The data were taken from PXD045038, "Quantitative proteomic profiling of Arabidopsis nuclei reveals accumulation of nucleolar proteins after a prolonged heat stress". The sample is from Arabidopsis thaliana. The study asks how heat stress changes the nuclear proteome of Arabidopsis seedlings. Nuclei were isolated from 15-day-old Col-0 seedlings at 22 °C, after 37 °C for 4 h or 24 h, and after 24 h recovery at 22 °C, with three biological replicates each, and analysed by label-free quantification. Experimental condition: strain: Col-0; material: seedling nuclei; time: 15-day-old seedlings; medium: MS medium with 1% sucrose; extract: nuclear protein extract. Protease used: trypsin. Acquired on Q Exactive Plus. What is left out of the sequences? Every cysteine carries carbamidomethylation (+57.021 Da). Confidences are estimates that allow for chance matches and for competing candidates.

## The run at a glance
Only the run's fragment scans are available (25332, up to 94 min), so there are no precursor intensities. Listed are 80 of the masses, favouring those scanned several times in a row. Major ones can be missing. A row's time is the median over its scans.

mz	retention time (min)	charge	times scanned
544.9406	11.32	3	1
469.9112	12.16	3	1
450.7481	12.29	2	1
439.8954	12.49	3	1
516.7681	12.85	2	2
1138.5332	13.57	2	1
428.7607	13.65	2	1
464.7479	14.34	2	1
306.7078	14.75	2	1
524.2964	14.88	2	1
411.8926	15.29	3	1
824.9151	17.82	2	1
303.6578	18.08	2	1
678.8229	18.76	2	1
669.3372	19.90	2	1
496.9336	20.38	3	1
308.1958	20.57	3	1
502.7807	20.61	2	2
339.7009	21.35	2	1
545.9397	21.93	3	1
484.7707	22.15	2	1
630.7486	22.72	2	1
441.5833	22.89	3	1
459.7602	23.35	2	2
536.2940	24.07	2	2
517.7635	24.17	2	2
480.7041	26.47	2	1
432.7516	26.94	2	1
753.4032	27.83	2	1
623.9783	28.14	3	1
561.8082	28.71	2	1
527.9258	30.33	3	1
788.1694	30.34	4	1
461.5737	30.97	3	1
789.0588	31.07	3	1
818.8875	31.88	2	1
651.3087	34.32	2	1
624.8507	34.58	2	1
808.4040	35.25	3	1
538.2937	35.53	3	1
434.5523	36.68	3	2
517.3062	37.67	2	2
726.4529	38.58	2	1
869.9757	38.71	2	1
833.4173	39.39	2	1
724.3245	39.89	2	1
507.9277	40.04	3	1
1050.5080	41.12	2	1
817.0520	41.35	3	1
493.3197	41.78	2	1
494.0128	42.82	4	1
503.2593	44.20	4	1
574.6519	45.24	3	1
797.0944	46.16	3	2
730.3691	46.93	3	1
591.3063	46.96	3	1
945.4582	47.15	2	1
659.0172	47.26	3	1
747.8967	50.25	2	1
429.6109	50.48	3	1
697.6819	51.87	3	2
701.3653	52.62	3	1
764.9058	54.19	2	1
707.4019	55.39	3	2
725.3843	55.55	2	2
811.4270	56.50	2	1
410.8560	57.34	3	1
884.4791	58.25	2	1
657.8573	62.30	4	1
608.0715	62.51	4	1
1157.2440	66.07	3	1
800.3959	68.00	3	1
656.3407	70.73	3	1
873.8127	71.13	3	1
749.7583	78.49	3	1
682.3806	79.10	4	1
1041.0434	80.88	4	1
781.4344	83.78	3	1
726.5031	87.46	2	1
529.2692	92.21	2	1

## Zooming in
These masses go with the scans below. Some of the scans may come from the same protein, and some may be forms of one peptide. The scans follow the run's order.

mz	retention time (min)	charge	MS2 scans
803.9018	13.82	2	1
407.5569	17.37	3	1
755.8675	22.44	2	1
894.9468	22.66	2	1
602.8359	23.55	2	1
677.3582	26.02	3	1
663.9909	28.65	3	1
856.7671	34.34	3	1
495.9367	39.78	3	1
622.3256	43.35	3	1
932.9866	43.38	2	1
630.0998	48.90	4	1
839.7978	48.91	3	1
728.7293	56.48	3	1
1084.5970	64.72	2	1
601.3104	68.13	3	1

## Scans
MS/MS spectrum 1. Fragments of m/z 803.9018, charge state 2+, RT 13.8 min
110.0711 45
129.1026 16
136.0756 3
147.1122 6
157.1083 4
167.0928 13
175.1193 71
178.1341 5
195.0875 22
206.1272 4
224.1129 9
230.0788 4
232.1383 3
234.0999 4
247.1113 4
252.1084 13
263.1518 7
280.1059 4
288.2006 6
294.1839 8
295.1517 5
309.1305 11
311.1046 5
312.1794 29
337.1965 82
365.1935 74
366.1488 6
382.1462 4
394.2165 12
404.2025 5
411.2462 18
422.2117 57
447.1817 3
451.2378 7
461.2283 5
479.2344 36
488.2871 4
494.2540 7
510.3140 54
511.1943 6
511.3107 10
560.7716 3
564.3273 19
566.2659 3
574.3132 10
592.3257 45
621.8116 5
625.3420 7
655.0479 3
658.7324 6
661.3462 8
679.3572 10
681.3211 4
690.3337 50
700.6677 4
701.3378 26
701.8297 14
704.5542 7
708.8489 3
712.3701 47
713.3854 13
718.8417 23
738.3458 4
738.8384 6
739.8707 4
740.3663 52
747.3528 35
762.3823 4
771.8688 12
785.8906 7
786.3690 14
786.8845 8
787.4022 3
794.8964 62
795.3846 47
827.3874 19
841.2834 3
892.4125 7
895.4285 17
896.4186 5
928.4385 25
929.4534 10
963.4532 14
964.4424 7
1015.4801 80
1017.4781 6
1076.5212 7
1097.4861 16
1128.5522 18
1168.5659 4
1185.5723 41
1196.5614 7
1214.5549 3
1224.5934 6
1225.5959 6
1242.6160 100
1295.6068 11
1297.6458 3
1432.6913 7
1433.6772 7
Marked peaks:
ion	m/z
y1	175.1193
y2	312.1794
y3	411.2462
y4	510.3140
y5	625.3420
y6	712.3701
y7	827.3874
y8	928.4385
y9	1015.4801
y10	1128.5522
y11	1185.5723
y12	1242.6160
y12^2+	621.8116
y13^2+	690.3337
y14^2+	718.8417
y15^2+	747.3528
b4	365.1935
b5	422.2117
b6	479.2344
b7	592.3257
b8	679.3572
b10	895.4285
b12	1097.4861
b13	1196.5614
b14	1295.6068
b15	1432.6913
y1-H2O	157.1083
y2-NH3	295.1517
y3-NH3	394.2165
y11-NH3	1168.5659
y12-H2O	1224.5934
y12-NH3	1225.5959
y13-H2O^2+	681.3211
y15-H2O^2+	738.3458
y15-NH3^2+	738.8384
b5-H2O	404.2025
b6-H2O	461.2283
b7-H2O	574.3132
b8-H2O	661.3462
b9-H2O	762.3823
b11-H2O	964.4424
a4	337.1965
a6	451.2378
a7	564.3273
precursor-H2O^2+	794.8964
precursor-NH3^2+	795.3846
internal GH-CO	167.0928
internal GH	195.0875
internal GGH	252.1084
internal GGHG	309.1305
imm H	110.0711
Plausible peptides:
1. IGGHGGLSTDSDVVHR	99%

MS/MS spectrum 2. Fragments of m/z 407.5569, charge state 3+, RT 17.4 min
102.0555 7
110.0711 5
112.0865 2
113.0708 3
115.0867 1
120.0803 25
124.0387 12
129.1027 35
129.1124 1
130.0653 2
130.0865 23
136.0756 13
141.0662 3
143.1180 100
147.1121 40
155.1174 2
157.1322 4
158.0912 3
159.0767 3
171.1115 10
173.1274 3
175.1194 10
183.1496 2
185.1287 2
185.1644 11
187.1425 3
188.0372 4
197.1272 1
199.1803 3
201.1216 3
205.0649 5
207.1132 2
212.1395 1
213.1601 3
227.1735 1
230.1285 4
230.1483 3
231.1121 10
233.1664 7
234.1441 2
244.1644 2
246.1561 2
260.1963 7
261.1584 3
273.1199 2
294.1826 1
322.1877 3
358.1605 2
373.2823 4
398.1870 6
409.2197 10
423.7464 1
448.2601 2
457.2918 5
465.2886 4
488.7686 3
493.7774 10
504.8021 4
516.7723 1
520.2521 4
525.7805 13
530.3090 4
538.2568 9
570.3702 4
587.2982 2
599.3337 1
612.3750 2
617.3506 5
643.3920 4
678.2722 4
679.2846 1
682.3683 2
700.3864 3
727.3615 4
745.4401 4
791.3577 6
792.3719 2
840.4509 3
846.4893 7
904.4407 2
Marked peaks:
ion	m/z
y1	147.1121
y2	260.1963
y3	373.2823
y3^2+	187.1425
y5	617.3506
y6	745.4401
y7	846.4893
y7^2+	423.7464
y9^2+	525.7805
b2	171.1115
y1-H2O	129.1027
y1-NH3	130.0865
y5-H2O	599.3337
y9-CH4SO^2+	493.7774
y9-H2O^2+	516.7723
a2	143.1180
internal LI-CO	199.1803
internal GM(+15.99)	205.0649
internal TK-H2O	212.1395
internal LI	227.1735
internal TK	230.1483
internal EDL	358.1605
imm E	102.0555
Plausible peptides:
1. GIGM(+15.99)TKEDLIK	99%

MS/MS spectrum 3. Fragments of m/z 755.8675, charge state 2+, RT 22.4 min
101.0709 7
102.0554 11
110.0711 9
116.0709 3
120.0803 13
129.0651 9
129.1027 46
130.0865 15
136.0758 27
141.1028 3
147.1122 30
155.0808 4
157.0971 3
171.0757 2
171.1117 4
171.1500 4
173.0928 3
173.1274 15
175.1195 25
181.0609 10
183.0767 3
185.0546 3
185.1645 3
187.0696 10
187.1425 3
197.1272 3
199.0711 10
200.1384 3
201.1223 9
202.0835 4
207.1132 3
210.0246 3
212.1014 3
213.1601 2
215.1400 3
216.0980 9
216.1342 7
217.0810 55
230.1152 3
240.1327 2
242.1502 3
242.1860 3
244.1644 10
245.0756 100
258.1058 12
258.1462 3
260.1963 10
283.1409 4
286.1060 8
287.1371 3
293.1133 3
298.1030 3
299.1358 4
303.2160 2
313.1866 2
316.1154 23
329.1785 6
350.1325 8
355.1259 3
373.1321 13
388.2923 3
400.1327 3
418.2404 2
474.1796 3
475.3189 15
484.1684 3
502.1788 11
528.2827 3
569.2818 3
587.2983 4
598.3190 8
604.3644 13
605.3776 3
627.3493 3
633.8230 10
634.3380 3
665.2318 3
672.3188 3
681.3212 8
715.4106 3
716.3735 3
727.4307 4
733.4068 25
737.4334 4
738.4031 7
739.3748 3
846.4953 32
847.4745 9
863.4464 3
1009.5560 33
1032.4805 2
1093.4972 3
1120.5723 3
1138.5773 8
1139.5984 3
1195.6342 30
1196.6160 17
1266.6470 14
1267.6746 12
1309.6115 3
Marked peaks:
ion	m/z
y1	147.1122
y2	260.1963
y3	388.2923
y4	475.3189
y5	604.3644
y6	733.4068
y7	846.4953
y8	1009.5560
y9	1138.5773
y10	1195.6342
y10^2+	598.3190
y11	1266.6470
y11^2+	633.8230
b2	245.0756
b3	316.1154
b4	373.1321
b5	502.1788
b6	665.2318
y1-H2O	129.1027
y1-NH3	130.0865
y2-H2O	242.1860
y6-H2O	715.4106
y6-NH3	716.3735
y9-H2O	1120.5723
b3-H2O	298.1030
b4-H2O	355.1259
b5-H2O	484.1684
a2	217.0810
a5	474.1796
internal AG-CO	101.0709
internal AG	129.0651
internal GE	187.0696
internal SK	216.1342
internal EAG	258.1058
internal EY	293.1133
internal GEY	350.1325
imm E	102.0554
imm Y	136.0758
Plausible peptides:
1. DEAGEYLEESKLK	99%

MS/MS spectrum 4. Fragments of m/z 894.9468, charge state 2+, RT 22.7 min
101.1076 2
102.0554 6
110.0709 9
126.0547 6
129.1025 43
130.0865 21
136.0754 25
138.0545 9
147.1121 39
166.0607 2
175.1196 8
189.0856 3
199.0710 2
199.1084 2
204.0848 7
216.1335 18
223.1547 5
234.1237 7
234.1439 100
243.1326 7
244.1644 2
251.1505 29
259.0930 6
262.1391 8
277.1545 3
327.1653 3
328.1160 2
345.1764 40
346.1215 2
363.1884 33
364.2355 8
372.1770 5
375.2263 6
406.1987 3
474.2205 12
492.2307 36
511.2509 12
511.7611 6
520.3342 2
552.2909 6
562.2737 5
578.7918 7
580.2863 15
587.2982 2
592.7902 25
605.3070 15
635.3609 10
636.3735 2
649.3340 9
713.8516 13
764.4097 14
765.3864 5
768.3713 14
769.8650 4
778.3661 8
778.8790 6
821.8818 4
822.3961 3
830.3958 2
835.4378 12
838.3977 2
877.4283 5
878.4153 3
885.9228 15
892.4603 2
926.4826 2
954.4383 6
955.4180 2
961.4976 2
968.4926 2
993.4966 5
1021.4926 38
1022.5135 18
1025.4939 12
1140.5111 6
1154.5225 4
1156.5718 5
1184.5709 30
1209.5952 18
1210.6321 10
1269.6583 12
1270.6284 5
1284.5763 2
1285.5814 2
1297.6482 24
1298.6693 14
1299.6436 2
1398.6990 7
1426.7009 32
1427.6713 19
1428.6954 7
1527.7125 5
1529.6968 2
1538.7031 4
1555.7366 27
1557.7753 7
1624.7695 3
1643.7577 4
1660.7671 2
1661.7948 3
Marked peaks:
ion	m/z
y1	147.1121
y2	234.1439
y3	363.1884
y4	492.2307
y5	605.3070
y6	768.3713
y8	954.4383
y9	1025.4939
y10	1154.5225
y13	1538.7031
y13^2+	769.8650
y14^2+	838.3977
b2	251.1505
b3	364.2355
b4	520.3342
b5	635.3609
b6	764.4097
b7	835.4378
b8	892.4603
b9	1021.4926
b9^2+	511.2509
b10	1184.5709
b10^2+	592.7902
b11	1297.6482
b11^2+	649.3340
b12	1426.7009
b12^2+	713.8516
b13	1555.7366
b13^2+	778.3661
b14^2+	821.8818
y1-H2O	129.1025
y1-NH3	130.0865
y2-H2O	216.1335
y3-H2O	345.1764
y4-H2O	474.2205
y5-H2O	587.2982
b14-H2O	1624.7695
a2	223.1547
a10	1156.5718
a11	1269.6583
a12	1398.6990
precursor-H2O^2+	885.9228
internal LE	243.1326
internal EE	259.0930
internal YL	277.1545
internal EES-H2O	328.1160
internal EES	346.1215
internal LEE	372.1770
internal EYL	406.1987
imm K	101.1076
imm E	102.0554
imm H	110.0709
imm Y	136.0754
Plausible peptides:
1. LHLRDEAGEYLEESK	99%

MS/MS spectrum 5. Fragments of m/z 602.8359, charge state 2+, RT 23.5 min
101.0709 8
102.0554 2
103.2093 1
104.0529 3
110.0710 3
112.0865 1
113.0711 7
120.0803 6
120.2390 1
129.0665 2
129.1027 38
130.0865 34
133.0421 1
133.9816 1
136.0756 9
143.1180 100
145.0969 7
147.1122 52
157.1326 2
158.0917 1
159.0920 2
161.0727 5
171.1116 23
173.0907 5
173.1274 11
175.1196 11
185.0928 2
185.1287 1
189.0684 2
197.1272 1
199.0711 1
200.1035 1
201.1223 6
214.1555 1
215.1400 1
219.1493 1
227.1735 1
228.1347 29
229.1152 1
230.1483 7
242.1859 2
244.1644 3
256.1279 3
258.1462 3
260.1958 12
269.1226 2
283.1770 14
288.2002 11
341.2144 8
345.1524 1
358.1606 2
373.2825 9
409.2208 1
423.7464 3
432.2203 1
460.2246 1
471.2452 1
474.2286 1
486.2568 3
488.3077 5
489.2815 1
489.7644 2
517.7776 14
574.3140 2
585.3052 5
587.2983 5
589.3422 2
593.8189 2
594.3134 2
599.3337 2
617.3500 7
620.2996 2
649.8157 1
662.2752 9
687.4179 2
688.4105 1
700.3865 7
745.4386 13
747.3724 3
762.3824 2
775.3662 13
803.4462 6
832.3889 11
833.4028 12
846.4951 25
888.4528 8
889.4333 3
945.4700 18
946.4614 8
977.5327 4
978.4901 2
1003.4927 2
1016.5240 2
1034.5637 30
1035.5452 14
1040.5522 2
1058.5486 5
Relative to scan 2, this peptide measures about 15.99 Da lighter. Shared peaks include scan 2's b2, y1, y2, y3, y5, y6, y7 and y7^2+. Moved by the same mass, divided by the ion's charge: scan 2's y9^2+ to 517.7776.
Marked peaks:
ion	m/z
y1	147.1122
y2	260.1958
y3	373.2825
y4	488.3077
y5	617.3500
y6	745.4386
y7	846.4951
y7^2+	423.7464
y8	977.5327
y9	1034.5637
y9^2+	517.7776
y10^2+	574.3140
b2	171.1116
b3	228.1347
b5	460.2246
b8	832.3889
b9	945.4700
b10	1058.5486
y1-H2O	129.1027
y1-NH3	130.0865
y2-H2O	242.1859
y5-H2O	599.3337
b10-H2O	1040.5522
a2	143.1180
precursor-H2O^2+	593.8189
precursor-NH3^2+	594.3134
internal GM-CO	161.0727
internal GM	189.0684
internal LI	227.1735
internal TK	230.1483
internal KE	258.1462
internal EDL	358.1606
internal EDLI	471.2452
internal KEDL	486.2568
imm E	102.0554
imm M	104.0529
Plausible peptides:
1. GIGMTKEDLIK	99%

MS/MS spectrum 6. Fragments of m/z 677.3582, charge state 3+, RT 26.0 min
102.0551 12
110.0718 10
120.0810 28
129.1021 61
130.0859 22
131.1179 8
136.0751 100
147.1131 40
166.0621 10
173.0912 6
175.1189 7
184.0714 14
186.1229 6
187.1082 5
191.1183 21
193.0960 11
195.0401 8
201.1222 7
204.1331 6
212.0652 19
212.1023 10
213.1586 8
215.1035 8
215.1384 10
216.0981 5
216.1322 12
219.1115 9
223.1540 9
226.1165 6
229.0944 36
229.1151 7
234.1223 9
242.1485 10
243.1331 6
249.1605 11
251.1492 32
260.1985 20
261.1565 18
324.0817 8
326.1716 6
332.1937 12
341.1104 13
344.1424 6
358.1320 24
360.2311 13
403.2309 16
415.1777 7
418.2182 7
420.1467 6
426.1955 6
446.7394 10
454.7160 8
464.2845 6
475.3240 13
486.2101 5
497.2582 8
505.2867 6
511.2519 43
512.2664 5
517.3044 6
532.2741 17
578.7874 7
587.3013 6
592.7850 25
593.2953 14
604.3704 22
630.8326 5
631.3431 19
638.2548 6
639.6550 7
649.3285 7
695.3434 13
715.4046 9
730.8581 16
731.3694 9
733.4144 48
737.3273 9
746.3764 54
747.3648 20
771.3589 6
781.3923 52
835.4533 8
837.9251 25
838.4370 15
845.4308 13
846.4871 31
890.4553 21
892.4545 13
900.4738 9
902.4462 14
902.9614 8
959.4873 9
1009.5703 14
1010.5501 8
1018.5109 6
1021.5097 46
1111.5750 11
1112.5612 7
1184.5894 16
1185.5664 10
Against scan 4, the neutral mass is about 241.17 Da heavier. Recurring here: scan 4's b7, b8, b9, b9^2+, b10, b10^2+, b11^2+ and y1. Moved by the same mass, divided by the ion's charge: scan 4's y2 to 475.3240 (y4 here), y3 to 604.3704 (y5 here), y4 to 733.4144 (y6 here), y5 to 846.4871 (y7 here), y13^2+ to 890.4553 (y15^2+ here).
Marked peaks:
ion	m/z
y1	147.1131
y2	260.1985
y4	475.3240
y5	604.3704
y6	733.4144
y7	846.4871
y8	1009.5703
y8^2+	505.2867
y15^2+	890.4553
b2	251.1492
b7	835.4533
b7^2+	418.2182
b8	892.4545
b8^2+	446.7394
b9	1021.5097
b9^2+	511.2519
b10	1184.5894
b10^2+	592.7850
b11^2+	649.3285
y1-H2O	129.1021
y1-NH3	130.0859
y6-H2O	715.4046
b6-NH3	747.3648
a2	223.1540
imm E	102.0551
imm H	110.0718
imm Y	136.0751
Plausible peptides:
1. LHLRDEAGEYLEESKLK	99%
Apparently also in the isolation window: AFSNM(+15.99)AVGYNNVDVEAANK/3 at m/z 677.32, with b2 219.1115, y2 261.1565, y3 332.1937, y4 403.2309, y5 532.2741, y6 631.3431, b7 737.3273, y9 959.4873

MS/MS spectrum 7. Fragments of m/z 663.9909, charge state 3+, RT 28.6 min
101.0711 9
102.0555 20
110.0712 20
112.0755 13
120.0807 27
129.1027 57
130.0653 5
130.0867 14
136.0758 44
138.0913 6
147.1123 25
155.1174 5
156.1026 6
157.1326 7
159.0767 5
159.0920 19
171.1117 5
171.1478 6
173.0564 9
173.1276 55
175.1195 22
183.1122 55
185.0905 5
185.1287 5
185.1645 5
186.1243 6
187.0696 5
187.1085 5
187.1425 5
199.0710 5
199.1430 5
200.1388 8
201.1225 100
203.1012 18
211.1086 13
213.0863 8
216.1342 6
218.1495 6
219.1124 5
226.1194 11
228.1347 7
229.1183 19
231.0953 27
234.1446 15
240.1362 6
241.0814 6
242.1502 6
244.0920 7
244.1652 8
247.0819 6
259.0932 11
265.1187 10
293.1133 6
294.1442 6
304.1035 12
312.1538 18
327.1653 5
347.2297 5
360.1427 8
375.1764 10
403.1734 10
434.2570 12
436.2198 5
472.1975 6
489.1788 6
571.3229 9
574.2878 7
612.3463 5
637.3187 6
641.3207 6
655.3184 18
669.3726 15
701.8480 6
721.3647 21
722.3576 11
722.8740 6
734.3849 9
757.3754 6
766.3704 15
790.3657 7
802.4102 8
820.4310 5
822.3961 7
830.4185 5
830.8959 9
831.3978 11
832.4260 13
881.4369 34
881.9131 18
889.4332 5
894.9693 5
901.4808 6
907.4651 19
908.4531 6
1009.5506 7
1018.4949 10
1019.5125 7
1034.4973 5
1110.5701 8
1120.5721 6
Marked peaks:
ion	m/z
y1	147.1123
y2	234.1446
y3	347.2297
y4	434.2570
y5	571.3229
y6	734.3849
y7	881.4369
y8	1009.5506
y11^2+	701.8480
y12^2+	766.3704
y13^2+	830.8959
b2	229.1183
y1-H2O	129.1027
y1-NH3	130.0867
y2-H2O	216.1342
y12-H2O^2+	757.3754
y13-NH3^2+	822.3961
b2-H2O	211.1086
b3-H2O	312.1538
a1	102.0555
a2	201.1225
internal TEE	360.1427
internal TEEE	489.1788
imm H	110.0712
imm F	120.0807
imm Y	136.0758
y13^2+ isotope	831.3978
Plausible peptides:
1. EVTEEEYTKFYHSLSK	99%

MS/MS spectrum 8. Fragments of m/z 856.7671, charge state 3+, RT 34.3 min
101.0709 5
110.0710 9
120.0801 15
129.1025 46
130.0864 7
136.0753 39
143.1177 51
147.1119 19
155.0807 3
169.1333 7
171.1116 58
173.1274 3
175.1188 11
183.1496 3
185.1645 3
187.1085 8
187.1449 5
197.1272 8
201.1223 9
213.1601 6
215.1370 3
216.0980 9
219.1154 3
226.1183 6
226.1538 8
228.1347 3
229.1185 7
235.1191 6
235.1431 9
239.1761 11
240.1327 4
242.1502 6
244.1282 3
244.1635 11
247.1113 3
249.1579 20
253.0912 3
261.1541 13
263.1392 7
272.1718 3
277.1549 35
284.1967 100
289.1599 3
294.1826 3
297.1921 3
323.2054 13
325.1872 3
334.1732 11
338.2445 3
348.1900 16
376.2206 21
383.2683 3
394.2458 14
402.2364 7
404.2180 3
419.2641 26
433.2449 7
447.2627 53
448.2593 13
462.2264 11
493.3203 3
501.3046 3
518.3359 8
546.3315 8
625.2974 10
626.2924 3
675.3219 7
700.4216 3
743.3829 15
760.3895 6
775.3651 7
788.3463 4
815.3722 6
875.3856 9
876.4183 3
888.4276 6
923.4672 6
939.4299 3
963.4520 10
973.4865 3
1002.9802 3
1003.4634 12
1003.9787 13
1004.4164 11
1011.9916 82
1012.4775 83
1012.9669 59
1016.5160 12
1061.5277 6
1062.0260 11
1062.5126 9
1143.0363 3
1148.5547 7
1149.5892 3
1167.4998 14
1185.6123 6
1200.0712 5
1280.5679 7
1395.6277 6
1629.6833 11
Marked peaks:
ion	m/z
y1	147.1119
y2	261.1541
y3	348.1900
y4	462.2264
y5	625.2974
y6	788.3463
y7	875.3856
y8	1004.4164
y9	1167.4998
y10	1280.5679
y11	1395.6277
y13^2+	815.3722
y16^2+	963.4520
y17^2+	1011.9916
y18^2+	1061.5277
y19^2+	1143.0363
b2	171.1116
b3	284.1967
b4	447.2627
b5	546.3315
y1-H2O	129.1025
y1-NH3	130.0864
y2-NH3	244.1282
y17-H2O^2+	1002.9802
y17-NH3^2+	1003.4634
a2	143.1177
a4	419.2641
a5	518.3359
internal VP-CO	169.1333
internal VL-CO	185.1645
internal VP	197.1272
internal DL-CO	201.1223
internal VL	213.1601
internal PK	226.1538
internal DL	229.1185
internal PH	235.1191
internal YV-CO	235.1431
internal LY-CO	249.1579
internal HD	253.0912
internal YV	263.1392
internal LY	277.1549
internal VPP	294.1826
internal PKA	297.1921
internal PPK	323.2054
internal VLY	376.2206
internal PPKA	394.2458
internal PHDLY	626.2924
imm H	110.0710
imm Y	136.0753
y18^2+ isotope	1062.0260
Plausible peptides:
1. AVLYVPPKAPHDLYESYYNSNK	99%

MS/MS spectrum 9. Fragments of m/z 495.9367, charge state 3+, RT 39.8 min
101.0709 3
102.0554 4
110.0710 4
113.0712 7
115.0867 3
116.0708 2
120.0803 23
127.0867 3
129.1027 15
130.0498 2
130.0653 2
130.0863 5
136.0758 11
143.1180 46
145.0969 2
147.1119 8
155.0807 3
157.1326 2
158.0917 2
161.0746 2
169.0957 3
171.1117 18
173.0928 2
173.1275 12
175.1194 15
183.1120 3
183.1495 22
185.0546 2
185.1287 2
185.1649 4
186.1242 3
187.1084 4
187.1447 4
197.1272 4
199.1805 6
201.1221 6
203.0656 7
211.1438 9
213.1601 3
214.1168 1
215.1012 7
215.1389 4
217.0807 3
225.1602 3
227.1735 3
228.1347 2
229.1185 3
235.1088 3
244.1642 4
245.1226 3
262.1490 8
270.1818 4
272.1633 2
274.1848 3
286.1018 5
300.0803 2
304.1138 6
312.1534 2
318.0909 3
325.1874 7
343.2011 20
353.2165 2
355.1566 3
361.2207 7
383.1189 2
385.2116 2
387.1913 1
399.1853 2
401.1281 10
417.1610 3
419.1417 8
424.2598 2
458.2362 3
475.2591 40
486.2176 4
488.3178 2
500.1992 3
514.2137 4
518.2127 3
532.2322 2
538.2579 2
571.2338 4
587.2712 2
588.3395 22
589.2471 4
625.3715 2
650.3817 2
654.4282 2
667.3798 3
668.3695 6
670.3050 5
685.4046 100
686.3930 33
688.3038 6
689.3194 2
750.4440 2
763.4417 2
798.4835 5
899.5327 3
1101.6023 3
Marked peaks:
ion	m/z
y1	175.1194
y2	262.1490
y3	361.2207
y4	475.2591
y5	588.3395
y6	685.4046
y6^2+	343.2011
y7	798.4835
y8	899.5327
y10	1101.6023
b2	171.1117
b3	270.1818
b4	385.2116
b6	587.2712
b7	688.3038
y1-NH3	158.0917
y2-NH3	245.1226
y4-NH3	458.2362
y6-H2O	667.3798
y6-NH3	668.3695
b7-H2O	670.3050
a2	143.1180
internal VS-H2O	169.0957
internal LP-CO	183.1495
internal DS-H2O	185.0546
internal LV-CO	185.1649
internal NV-CO	186.1242
internal VS	187.1084
internal TL-CO	187.1447
internal TL-H2O	197.1272
internal DS	203.0656
internal LP	211.1438
internal LV	213.1601
internal NV	214.1168
internal VD	215.1012
internal TL	215.1389
internal DT	217.0807
internal LN	228.1347
internal SDT-H2O	286.1018
internal SDT	304.1138
internal DSD	318.0909
internal PLN	325.1874
internal VDSD	417.1610
internal DSDT	419.1417
Plausible peptides:
1. GLVDSDTLPLNVSR	99%

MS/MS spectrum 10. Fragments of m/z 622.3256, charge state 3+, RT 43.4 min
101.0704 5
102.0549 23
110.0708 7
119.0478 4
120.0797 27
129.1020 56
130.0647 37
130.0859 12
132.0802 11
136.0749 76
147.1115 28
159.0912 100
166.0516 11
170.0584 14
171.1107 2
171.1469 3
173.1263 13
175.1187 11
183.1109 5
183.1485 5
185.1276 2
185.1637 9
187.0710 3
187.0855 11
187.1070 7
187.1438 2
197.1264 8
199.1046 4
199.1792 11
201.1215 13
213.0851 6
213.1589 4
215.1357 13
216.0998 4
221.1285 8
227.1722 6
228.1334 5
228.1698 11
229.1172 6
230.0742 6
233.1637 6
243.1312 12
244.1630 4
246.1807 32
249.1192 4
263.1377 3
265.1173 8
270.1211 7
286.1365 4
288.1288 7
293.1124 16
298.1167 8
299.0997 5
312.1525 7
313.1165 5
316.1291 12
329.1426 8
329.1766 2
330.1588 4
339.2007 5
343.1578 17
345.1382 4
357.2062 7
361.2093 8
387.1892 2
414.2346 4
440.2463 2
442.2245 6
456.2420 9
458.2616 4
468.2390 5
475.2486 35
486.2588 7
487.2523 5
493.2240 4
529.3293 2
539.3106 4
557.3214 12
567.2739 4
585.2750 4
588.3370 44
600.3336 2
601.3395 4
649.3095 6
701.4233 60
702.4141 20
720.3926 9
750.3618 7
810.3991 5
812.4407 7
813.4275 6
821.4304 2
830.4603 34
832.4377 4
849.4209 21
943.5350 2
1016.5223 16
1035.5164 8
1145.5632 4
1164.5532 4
Marked peaks:
ion	m/z
y1	147.1115
y2	246.1807
y3	361.2093
y4	475.2486
y5	588.3370
y6	701.4233
y7	830.4603
y8	1016.5223
y9	1145.5632
b2	228.1698
b3	357.2062
b4	458.2616
b5	557.3214
b6	720.3926
b7	849.4209
b8	1035.5164
b9	1164.5532
b13^2+	810.3991
y1-H2O	129.1020
y1-NH3	130.0859
y7-H2O	812.4407
y7-NH3	813.4275
b3-H2O	339.2007
b4-H2O	440.2463
b5-H2O	539.3106
a5	529.3293
internal TV-CO	173.1263
internal TV-H2O	183.1109
internal TV	201.1215
internal LN	228.1334
internal ND	230.0742
internal EL	243.1312
internal VY	263.1377
internal YE-CO	265.1173
internal YE	293.1124
internal EW-H2O	298.1167
internal EW	316.1291
internal NDV	329.1426
internal LND	343.1578
internal LLND	456.2420
internal ETVY	493.2240
imm E	102.0549
imm Y	136.0749
imm W	159.0912
Plausible peptides:
1. VKETVYEWELLNDVK	99%

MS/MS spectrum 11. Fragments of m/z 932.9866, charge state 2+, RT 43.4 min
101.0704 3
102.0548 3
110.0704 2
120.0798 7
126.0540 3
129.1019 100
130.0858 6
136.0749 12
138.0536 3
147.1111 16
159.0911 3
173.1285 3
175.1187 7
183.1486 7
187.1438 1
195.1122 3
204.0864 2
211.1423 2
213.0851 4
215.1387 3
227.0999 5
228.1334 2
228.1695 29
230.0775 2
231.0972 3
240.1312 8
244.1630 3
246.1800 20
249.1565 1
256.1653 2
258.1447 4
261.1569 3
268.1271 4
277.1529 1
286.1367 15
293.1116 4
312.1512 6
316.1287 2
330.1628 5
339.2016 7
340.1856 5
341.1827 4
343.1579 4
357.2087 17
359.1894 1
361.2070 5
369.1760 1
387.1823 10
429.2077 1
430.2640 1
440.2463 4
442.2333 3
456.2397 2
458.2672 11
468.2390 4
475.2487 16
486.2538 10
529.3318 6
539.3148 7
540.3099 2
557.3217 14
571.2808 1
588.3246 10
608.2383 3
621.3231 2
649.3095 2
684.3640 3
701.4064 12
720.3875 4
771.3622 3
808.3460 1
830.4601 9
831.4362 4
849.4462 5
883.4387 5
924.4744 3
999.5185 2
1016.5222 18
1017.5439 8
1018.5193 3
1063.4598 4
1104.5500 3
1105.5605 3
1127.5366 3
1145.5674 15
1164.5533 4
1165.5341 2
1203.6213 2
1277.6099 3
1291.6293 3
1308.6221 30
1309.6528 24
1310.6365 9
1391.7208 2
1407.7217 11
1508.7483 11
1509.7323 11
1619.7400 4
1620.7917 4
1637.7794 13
Same neutral mass as scan 10, at another charge and at about the same time. Recurring here: that scan's y2, y3, y4, y5, y6, y7, y8 and y9.
Marked peaks:
ion	m/z
y1	147.1111
y2	246.1800
y3	361.2070
y4	475.2487
y5	588.3246
y6	701.4064
y7	830.4601
y8	1016.5222
y9	1145.5674
y10	1308.6221
y11	1407.7217
y12	1508.7483
y13	1637.7794
y14^2+	883.4387
b2	228.1695
b3	357.2087
b4	458.2672
b5	557.3217
b6	720.3875
b7	849.4462
b9	1164.5533
b10	1277.6099
y1-H2O	129.1019
y1-NH3	130.0858
y8-NH3	999.5185
y10-NH3	1291.6293
y13-NH3	1620.7917
b2-NH3	211.1423
b3-H2O	339.2016
b3-NH3	340.1856
b4-H2O	440.2463
b5-H2O	539.3148
b5-NH3	540.3099
b7-H2O	831.4362
a4	430.2640
a5	529.3318
precursor-NH3^2+	924.4744
internal ET-H2O	213.0851
internal LN	228.1334
internal ET	231.0972
internal KE-H2O	240.1312
internal KE	258.1447
internal YE	293.1116
internal ETV-H2O	312.1512
internal EW	316.1287
internal ETV	330.1628
internal LND	343.1579
internal KET	359.1894
internal WEL	429.2077
internal LLND	456.2397
imm E	102.0548
imm Y	136.0749
imm W	159.0911
Plausible peptides:
1. VKETVYEWELLNDVK	99%

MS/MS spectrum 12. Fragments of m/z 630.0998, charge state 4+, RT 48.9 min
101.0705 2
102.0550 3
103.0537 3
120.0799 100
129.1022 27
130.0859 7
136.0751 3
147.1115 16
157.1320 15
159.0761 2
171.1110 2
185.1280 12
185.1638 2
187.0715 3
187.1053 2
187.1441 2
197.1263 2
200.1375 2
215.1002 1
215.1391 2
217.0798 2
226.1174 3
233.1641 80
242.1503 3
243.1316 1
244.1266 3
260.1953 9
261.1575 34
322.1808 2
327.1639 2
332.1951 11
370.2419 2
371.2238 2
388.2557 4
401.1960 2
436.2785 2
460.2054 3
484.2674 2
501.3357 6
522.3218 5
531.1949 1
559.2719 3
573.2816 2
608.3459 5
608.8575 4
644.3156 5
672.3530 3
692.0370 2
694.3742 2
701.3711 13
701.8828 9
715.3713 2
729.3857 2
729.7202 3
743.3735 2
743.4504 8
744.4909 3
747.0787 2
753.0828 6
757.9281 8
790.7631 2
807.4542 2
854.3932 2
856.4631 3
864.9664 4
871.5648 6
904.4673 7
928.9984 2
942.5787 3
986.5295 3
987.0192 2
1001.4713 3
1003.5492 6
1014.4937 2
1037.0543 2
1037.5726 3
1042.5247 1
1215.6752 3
Marked peaks:
ion	m/z
y1	147.1115
y2	260.1953
y3	388.2557
y4	501.3357
y6	743.4504
y7	871.5648
y7^2+	436.2785
y8	942.5787
y9^2+	522.3218
y11	1215.6752
y11^2+	608.3459
y13^2+	701.3711
y14^2+	757.9281
y15^2+	807.4542
y16^2+	864.9664
y17^2+	928.9984
y18^2+	986.5295
y19^2+	1037.0543
y20^3+	729.3857
y21^3+	753.0828
y22^3+	790.7631
b2	261.1575
b3	332.1951
b8	904.4673
b9	1003.5492
y1-H2O	129.1022
y1-NH3	130.0859
y3-H2O	370.2419
y3-NH3	371.2238
y16-NH3^2+	856.4631
a2	233.1641
internal LA-CO	157.1320
internal GE-CO	159.0761
internal LG	171.1110
internal LA	185.1280
internal GE	187.0715
internal DV-CO	187.1053
internal LT-CO	187.1441
internal LT-H2O	197.1263
internal AK	200.1375
internal DV	215.1002
internal LT	215.1391
internal TD	217.0798
internal IQ	242.1503
internal LE	243.1316
internal DK	244.1266
imm Q	101.0705
imm E	102.0550
imm F	120.0799
y20^3+ isotope	729.7202
Plausible peptides:
1. FLALTDKDVLGEGDTAKLEIQIK	99%

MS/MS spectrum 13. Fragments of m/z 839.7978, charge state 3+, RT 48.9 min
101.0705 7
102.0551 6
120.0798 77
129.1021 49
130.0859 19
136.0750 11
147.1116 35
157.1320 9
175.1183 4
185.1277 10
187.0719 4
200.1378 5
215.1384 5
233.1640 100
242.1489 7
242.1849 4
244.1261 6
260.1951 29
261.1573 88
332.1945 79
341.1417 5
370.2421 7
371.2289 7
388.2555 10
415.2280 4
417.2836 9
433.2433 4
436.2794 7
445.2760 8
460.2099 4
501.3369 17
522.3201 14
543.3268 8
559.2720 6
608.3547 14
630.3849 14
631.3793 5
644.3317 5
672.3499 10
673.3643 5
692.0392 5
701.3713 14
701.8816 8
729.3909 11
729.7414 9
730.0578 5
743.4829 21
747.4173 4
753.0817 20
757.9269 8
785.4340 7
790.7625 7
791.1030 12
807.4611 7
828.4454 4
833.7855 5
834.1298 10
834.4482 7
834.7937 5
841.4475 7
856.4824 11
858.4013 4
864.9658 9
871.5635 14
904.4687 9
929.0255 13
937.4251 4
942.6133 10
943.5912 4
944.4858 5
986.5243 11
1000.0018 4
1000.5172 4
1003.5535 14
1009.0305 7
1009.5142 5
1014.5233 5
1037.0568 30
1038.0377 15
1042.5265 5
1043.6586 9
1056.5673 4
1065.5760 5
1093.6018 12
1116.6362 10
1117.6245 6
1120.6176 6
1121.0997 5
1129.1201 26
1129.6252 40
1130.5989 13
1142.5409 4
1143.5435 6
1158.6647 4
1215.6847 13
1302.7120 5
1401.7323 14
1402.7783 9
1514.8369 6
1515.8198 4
Same neutral mass as scan 12, in a different charge state and at about the same time. Shared peaks include scan 12's y11^2+, y13^2+, y14^2+, y15^2+, y16^2+, y18^2+, y19^2+ and y21^3+.
Marked peaks:
ion	m/z
y1	147.1116
y2	260.1951
y3	388.2555
y4	501.3369
y5	630.3849
y7	871.5635
y7^2+	436.2794
y8	942.6133
y9	1043.6586
y9^2+	522.3201
y10	1158.6647
y11	1215.6847
y11^2+	608.3547
y13	1401.7323
y13^2+	701.3713
y14	1514.8369
y14^2+	757.9269
y15^2+	807.4611
y16^2+	864.9658
y17^2+	929.0255
y18^2+	986.5243
y19^2+	1037.0568
y20^2+	1093.6018
y21^2+	1129.1201
y21^3+	753.0817
b2	261.1573
b3	332.1945
b4	445.2760
b8	904.4687
b9	1003.5535
b10	1116.6362
b12	1302.7120
b19^2+	1009.0305
b20^2+	1065.5760
y1-H2O	129.1021
y1-NH3	130.0859
y2-H2O	242.1849
y3-H2O	370.2421
y3-NH3	371.2289
y21-NH3^2+	1120.6176
b19-NH3^2+	1000.5172
b20-H2O^2+	1056.5673
b21-NH3^2+	1121.0997
a2	233.1640
a4	417.2836
precursor-H2O^3+	833.7855
precursor-NH3^3+	834.1298
internal LA-CO	157.1320
internal LA	185.1277
internal GE	187.0719
internal AK	200.1378
internal LT	215.1384
internal IQ	242.1489
imm Q	101.0705
imm E	102.0551
imm F	120.0798
y21^2+ isotope	1129.6252
Plausible peptides:
1. FLALTDKDVLGEGDTAKLEIQIK	99%

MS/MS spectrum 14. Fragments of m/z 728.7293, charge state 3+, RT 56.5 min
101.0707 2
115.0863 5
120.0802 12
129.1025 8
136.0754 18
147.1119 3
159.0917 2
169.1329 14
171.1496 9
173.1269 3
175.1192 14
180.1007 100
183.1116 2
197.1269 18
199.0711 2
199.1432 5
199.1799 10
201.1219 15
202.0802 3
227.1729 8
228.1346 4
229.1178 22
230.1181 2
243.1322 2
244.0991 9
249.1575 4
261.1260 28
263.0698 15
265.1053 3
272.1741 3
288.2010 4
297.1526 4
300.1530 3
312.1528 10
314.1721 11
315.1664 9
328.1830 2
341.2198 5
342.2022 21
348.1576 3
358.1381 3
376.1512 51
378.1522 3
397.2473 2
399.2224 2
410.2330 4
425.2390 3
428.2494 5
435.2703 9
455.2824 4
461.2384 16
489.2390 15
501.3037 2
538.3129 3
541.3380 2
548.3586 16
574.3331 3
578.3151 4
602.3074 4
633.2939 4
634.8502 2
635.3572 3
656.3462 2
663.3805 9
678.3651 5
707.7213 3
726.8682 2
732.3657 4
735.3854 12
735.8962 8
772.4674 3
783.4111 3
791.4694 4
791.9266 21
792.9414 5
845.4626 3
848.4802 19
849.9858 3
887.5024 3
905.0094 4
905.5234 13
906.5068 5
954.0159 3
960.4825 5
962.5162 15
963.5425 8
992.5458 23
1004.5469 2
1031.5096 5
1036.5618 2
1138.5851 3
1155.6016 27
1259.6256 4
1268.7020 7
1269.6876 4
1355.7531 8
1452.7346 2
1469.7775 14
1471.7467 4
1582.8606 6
Marked peaks:
ion	m/z
y1	175.1192
y2	288.2010
y3	435.2703
y4	548.3586
y5	663.3805
y6	791.4694
y7	905.5234
y8	992.5458
y9	1155.6016
y9^2+	578.3151
y10	1268.7020
y10^2+	634.8502
y11	1355.7531
y11^2+	678.3651
y12	1469.7775
y12^2+	735.3854
y13	1582.8606
y13^2+	791.9266
y14^2+	848.4802
y15^2+	905.0094
y16^2+	962.5162
b2	261.1260
b3	376.1512
b4	489.2390
y7-H2O	887.5024
y9-NH3	1138.5851
y12-NH3	1452.7346
y12-NH3^2+	726.8682
y13-NH3^2+	783.4111
y16-NH3^2+	954.0159
b2-CH4SO	197.1269
b3-CH4SO	312.1528
b3-H2O	358.1381
b4-CH4SO	425.2390
a3	348.1576
a4	461.2384
internal SL-CO	173.1269
internal SL-H2O	183.1116
internal II-CO	199.1799
internal SL	201.1219
internal NS	202.0802
internal II	227.1729
internal IN	228.1346
internal DI	229.1178
internal M(+15.99)D	263.0698
internal INS-H2O	297.1526
internal INS	315.1664
internal IIN	341.2198
internal DII	342.2022
internal IINS	428.2494
internal DIII	455.2824
imm F	120.0802
imm Y	136.0754
y10^2+ isotope	635.3572
Plausible peptides:
1. LM(+15.99)DIIINSLYSNKDIFLR	99%

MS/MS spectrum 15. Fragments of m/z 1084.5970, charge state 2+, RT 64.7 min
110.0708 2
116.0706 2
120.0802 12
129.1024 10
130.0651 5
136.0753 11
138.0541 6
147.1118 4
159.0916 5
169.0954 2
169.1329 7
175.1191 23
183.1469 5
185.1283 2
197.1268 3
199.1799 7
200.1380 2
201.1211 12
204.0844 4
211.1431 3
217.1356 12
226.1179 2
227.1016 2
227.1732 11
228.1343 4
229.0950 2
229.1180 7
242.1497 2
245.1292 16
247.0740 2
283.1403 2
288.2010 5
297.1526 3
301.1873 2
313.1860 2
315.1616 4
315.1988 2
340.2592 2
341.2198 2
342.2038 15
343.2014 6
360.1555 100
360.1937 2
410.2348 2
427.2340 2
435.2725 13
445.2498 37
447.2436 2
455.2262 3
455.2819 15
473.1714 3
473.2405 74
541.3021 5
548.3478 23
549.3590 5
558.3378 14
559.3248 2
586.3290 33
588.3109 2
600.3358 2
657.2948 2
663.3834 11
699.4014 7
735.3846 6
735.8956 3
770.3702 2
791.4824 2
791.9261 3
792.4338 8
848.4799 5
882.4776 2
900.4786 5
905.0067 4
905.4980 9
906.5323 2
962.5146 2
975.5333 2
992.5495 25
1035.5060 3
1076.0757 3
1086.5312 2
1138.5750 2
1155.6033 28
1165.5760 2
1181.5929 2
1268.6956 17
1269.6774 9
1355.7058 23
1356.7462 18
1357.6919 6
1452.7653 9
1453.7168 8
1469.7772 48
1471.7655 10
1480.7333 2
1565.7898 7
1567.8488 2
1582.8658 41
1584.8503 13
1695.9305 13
Compared with scan 14, the neutral mass is about 15.99 Da lighter. Recurring here: scan 14's y10, y12, y12^2+, y13, y13^2+, y14^2+, y15^2+ and y16^2+. Moved by the same mass: that scan's b3 to 360.1555, b4 to 473.2405.
Marked peaks:
ion	m/z
y1	175.1191
y2	288.2010
y3	435.2725
y4	548.3478
y5	663.3834
y6	791.4824
y7	905.4980
y8	992.5495
y9	1155.6033
y10	1268.6956
y11	1355.7058
y12	1469.7772
y12^2+	735.3846
y13	1582.8658
y13^2+	791.9261
y14	1695.9305
y14^2+	848.4799
y15^2+	905.0067
y16^2+	962.5146
b2	245.1292
b3	360.1555
b4	473.2405
b5	586.3290
b6	699.4014
b8	900.4786
y8-NH3	975.5333
y9-NH3	1138.5750
y12-NH3	1452.7653
y13-NH3	1565.7898
b4-H2O	455.2262
b8-H2O	882.4776
a2	217.1356
precursor-NH3^2+	1076.0757
internal II-CO	199.1799
internal IN-CO	200.1380
internal SL	201.1211
internal II	227.1732
internal IN	228.1343
internal DI	229.1180
internal MD	247.0740
internal INS-H2O	297.1526
internal INS	315.1616
internal III	340.2592
internal DIII	455.2819
imm F	120.0802
imm Y	136.0753
Plausible peptides:
1. LMDIIINSLYSNKDIFLR	99%

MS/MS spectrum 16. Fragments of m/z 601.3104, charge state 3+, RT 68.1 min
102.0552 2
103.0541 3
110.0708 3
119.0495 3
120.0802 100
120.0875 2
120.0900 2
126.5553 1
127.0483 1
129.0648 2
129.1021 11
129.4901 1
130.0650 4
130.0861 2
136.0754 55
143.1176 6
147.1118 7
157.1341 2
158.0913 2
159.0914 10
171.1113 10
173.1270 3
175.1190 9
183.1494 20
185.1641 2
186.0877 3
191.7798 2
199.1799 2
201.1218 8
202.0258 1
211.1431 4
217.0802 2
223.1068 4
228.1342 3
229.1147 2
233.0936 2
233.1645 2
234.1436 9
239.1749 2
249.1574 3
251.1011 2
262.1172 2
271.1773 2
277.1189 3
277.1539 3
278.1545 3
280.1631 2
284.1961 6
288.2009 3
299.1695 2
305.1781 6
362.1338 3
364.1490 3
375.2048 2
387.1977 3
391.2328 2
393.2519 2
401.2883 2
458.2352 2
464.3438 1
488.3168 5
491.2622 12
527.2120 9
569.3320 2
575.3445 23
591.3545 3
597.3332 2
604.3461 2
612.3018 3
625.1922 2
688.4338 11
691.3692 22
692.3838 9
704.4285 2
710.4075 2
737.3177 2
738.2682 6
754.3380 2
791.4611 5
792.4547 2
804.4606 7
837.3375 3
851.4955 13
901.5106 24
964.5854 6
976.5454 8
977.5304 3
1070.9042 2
Marked peaks:
ion	m/z
y1	147.1118
y2	234.1436
y3	305.1781
y4	491.2622
y5	604.3461
y6	691.3692
y7	804.4606
y8	901.5106
b2	251.1011
b4	527.2120
b6	754.3380
y1-H2O	129.1021
y1-NH3	130.0861
b2-H2O	233.0936
b3-H2O	362.1338
b6-NH3	737.3177
a2	223.1068
internal IS-CO	173.1270
internal PI-CO	183.1494
internal IS	201.1218
internal PI	211.1431
internal SE	217.0802
internal IN	228.1342
internal NF	262.1172
internal EF	277.1189
internal SEF	364.1490
internal SLWA	458.2352
internal PISLW	597.3332
imm E	102.0552
imm F	120.0802
imm Y	136.0754
imm W	159.0914
Plausible peptides:
1. YSEFINFPISLWASK	99%

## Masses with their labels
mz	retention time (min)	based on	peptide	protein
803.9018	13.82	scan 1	IGGHGGLSTDSDVVHR	HSP90-7
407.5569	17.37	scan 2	GIGM(+15.99)TKEDLIK	HSP90-7
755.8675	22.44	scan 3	DEAGEYLEESKLK	HSP90-7
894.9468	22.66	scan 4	LHLRDEAGEYLEESK	HSP90-7
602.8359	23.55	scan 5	GIGMTKEDLIK	HSP90-7
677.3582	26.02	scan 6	LHLRDEAGEYLEESKLK	HSP90-7
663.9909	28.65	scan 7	EVTEEEYTKFYHSLSK	HSP90-7
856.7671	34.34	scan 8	AVLYVPPKAPHDLYESYYNSNK	HSP90-7
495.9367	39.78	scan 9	GLVDSDTLPLNVSR	HSP90-7
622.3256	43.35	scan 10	VKETVYEWELLNDVK	HSP90-7
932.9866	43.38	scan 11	VKETVYEWELLNDVK	HSP90-7
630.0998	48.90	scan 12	FLALTDKDVLGEGDTAKLEIQIK	HSP90-7
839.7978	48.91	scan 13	FLALTDKDVLGEGDTAKLEIQIK	HSP90-7
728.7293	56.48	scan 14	LM(+15.99)DIIINSLYSNKDIFLR	HSP90-7
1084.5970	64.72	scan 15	LMDIIINSLYSNKDIFLR	HSP90-7
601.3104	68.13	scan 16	YSEFINFPISLWASK	HSP90-7

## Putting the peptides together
- Scans 1, 2, 3, 4, 5, 6, 7, 8, 9, 10, 11, 12, 13, 14, 15 and 16: 12 peptides of Endoplasmin homolog (HSP90-7, Q9STX5). These scans cover residues 47-62, 88-105, 120-142, 156-166, 250-266, 272-286, 331-345, 354-369, 392-413 and 442-455 of its 823 residues.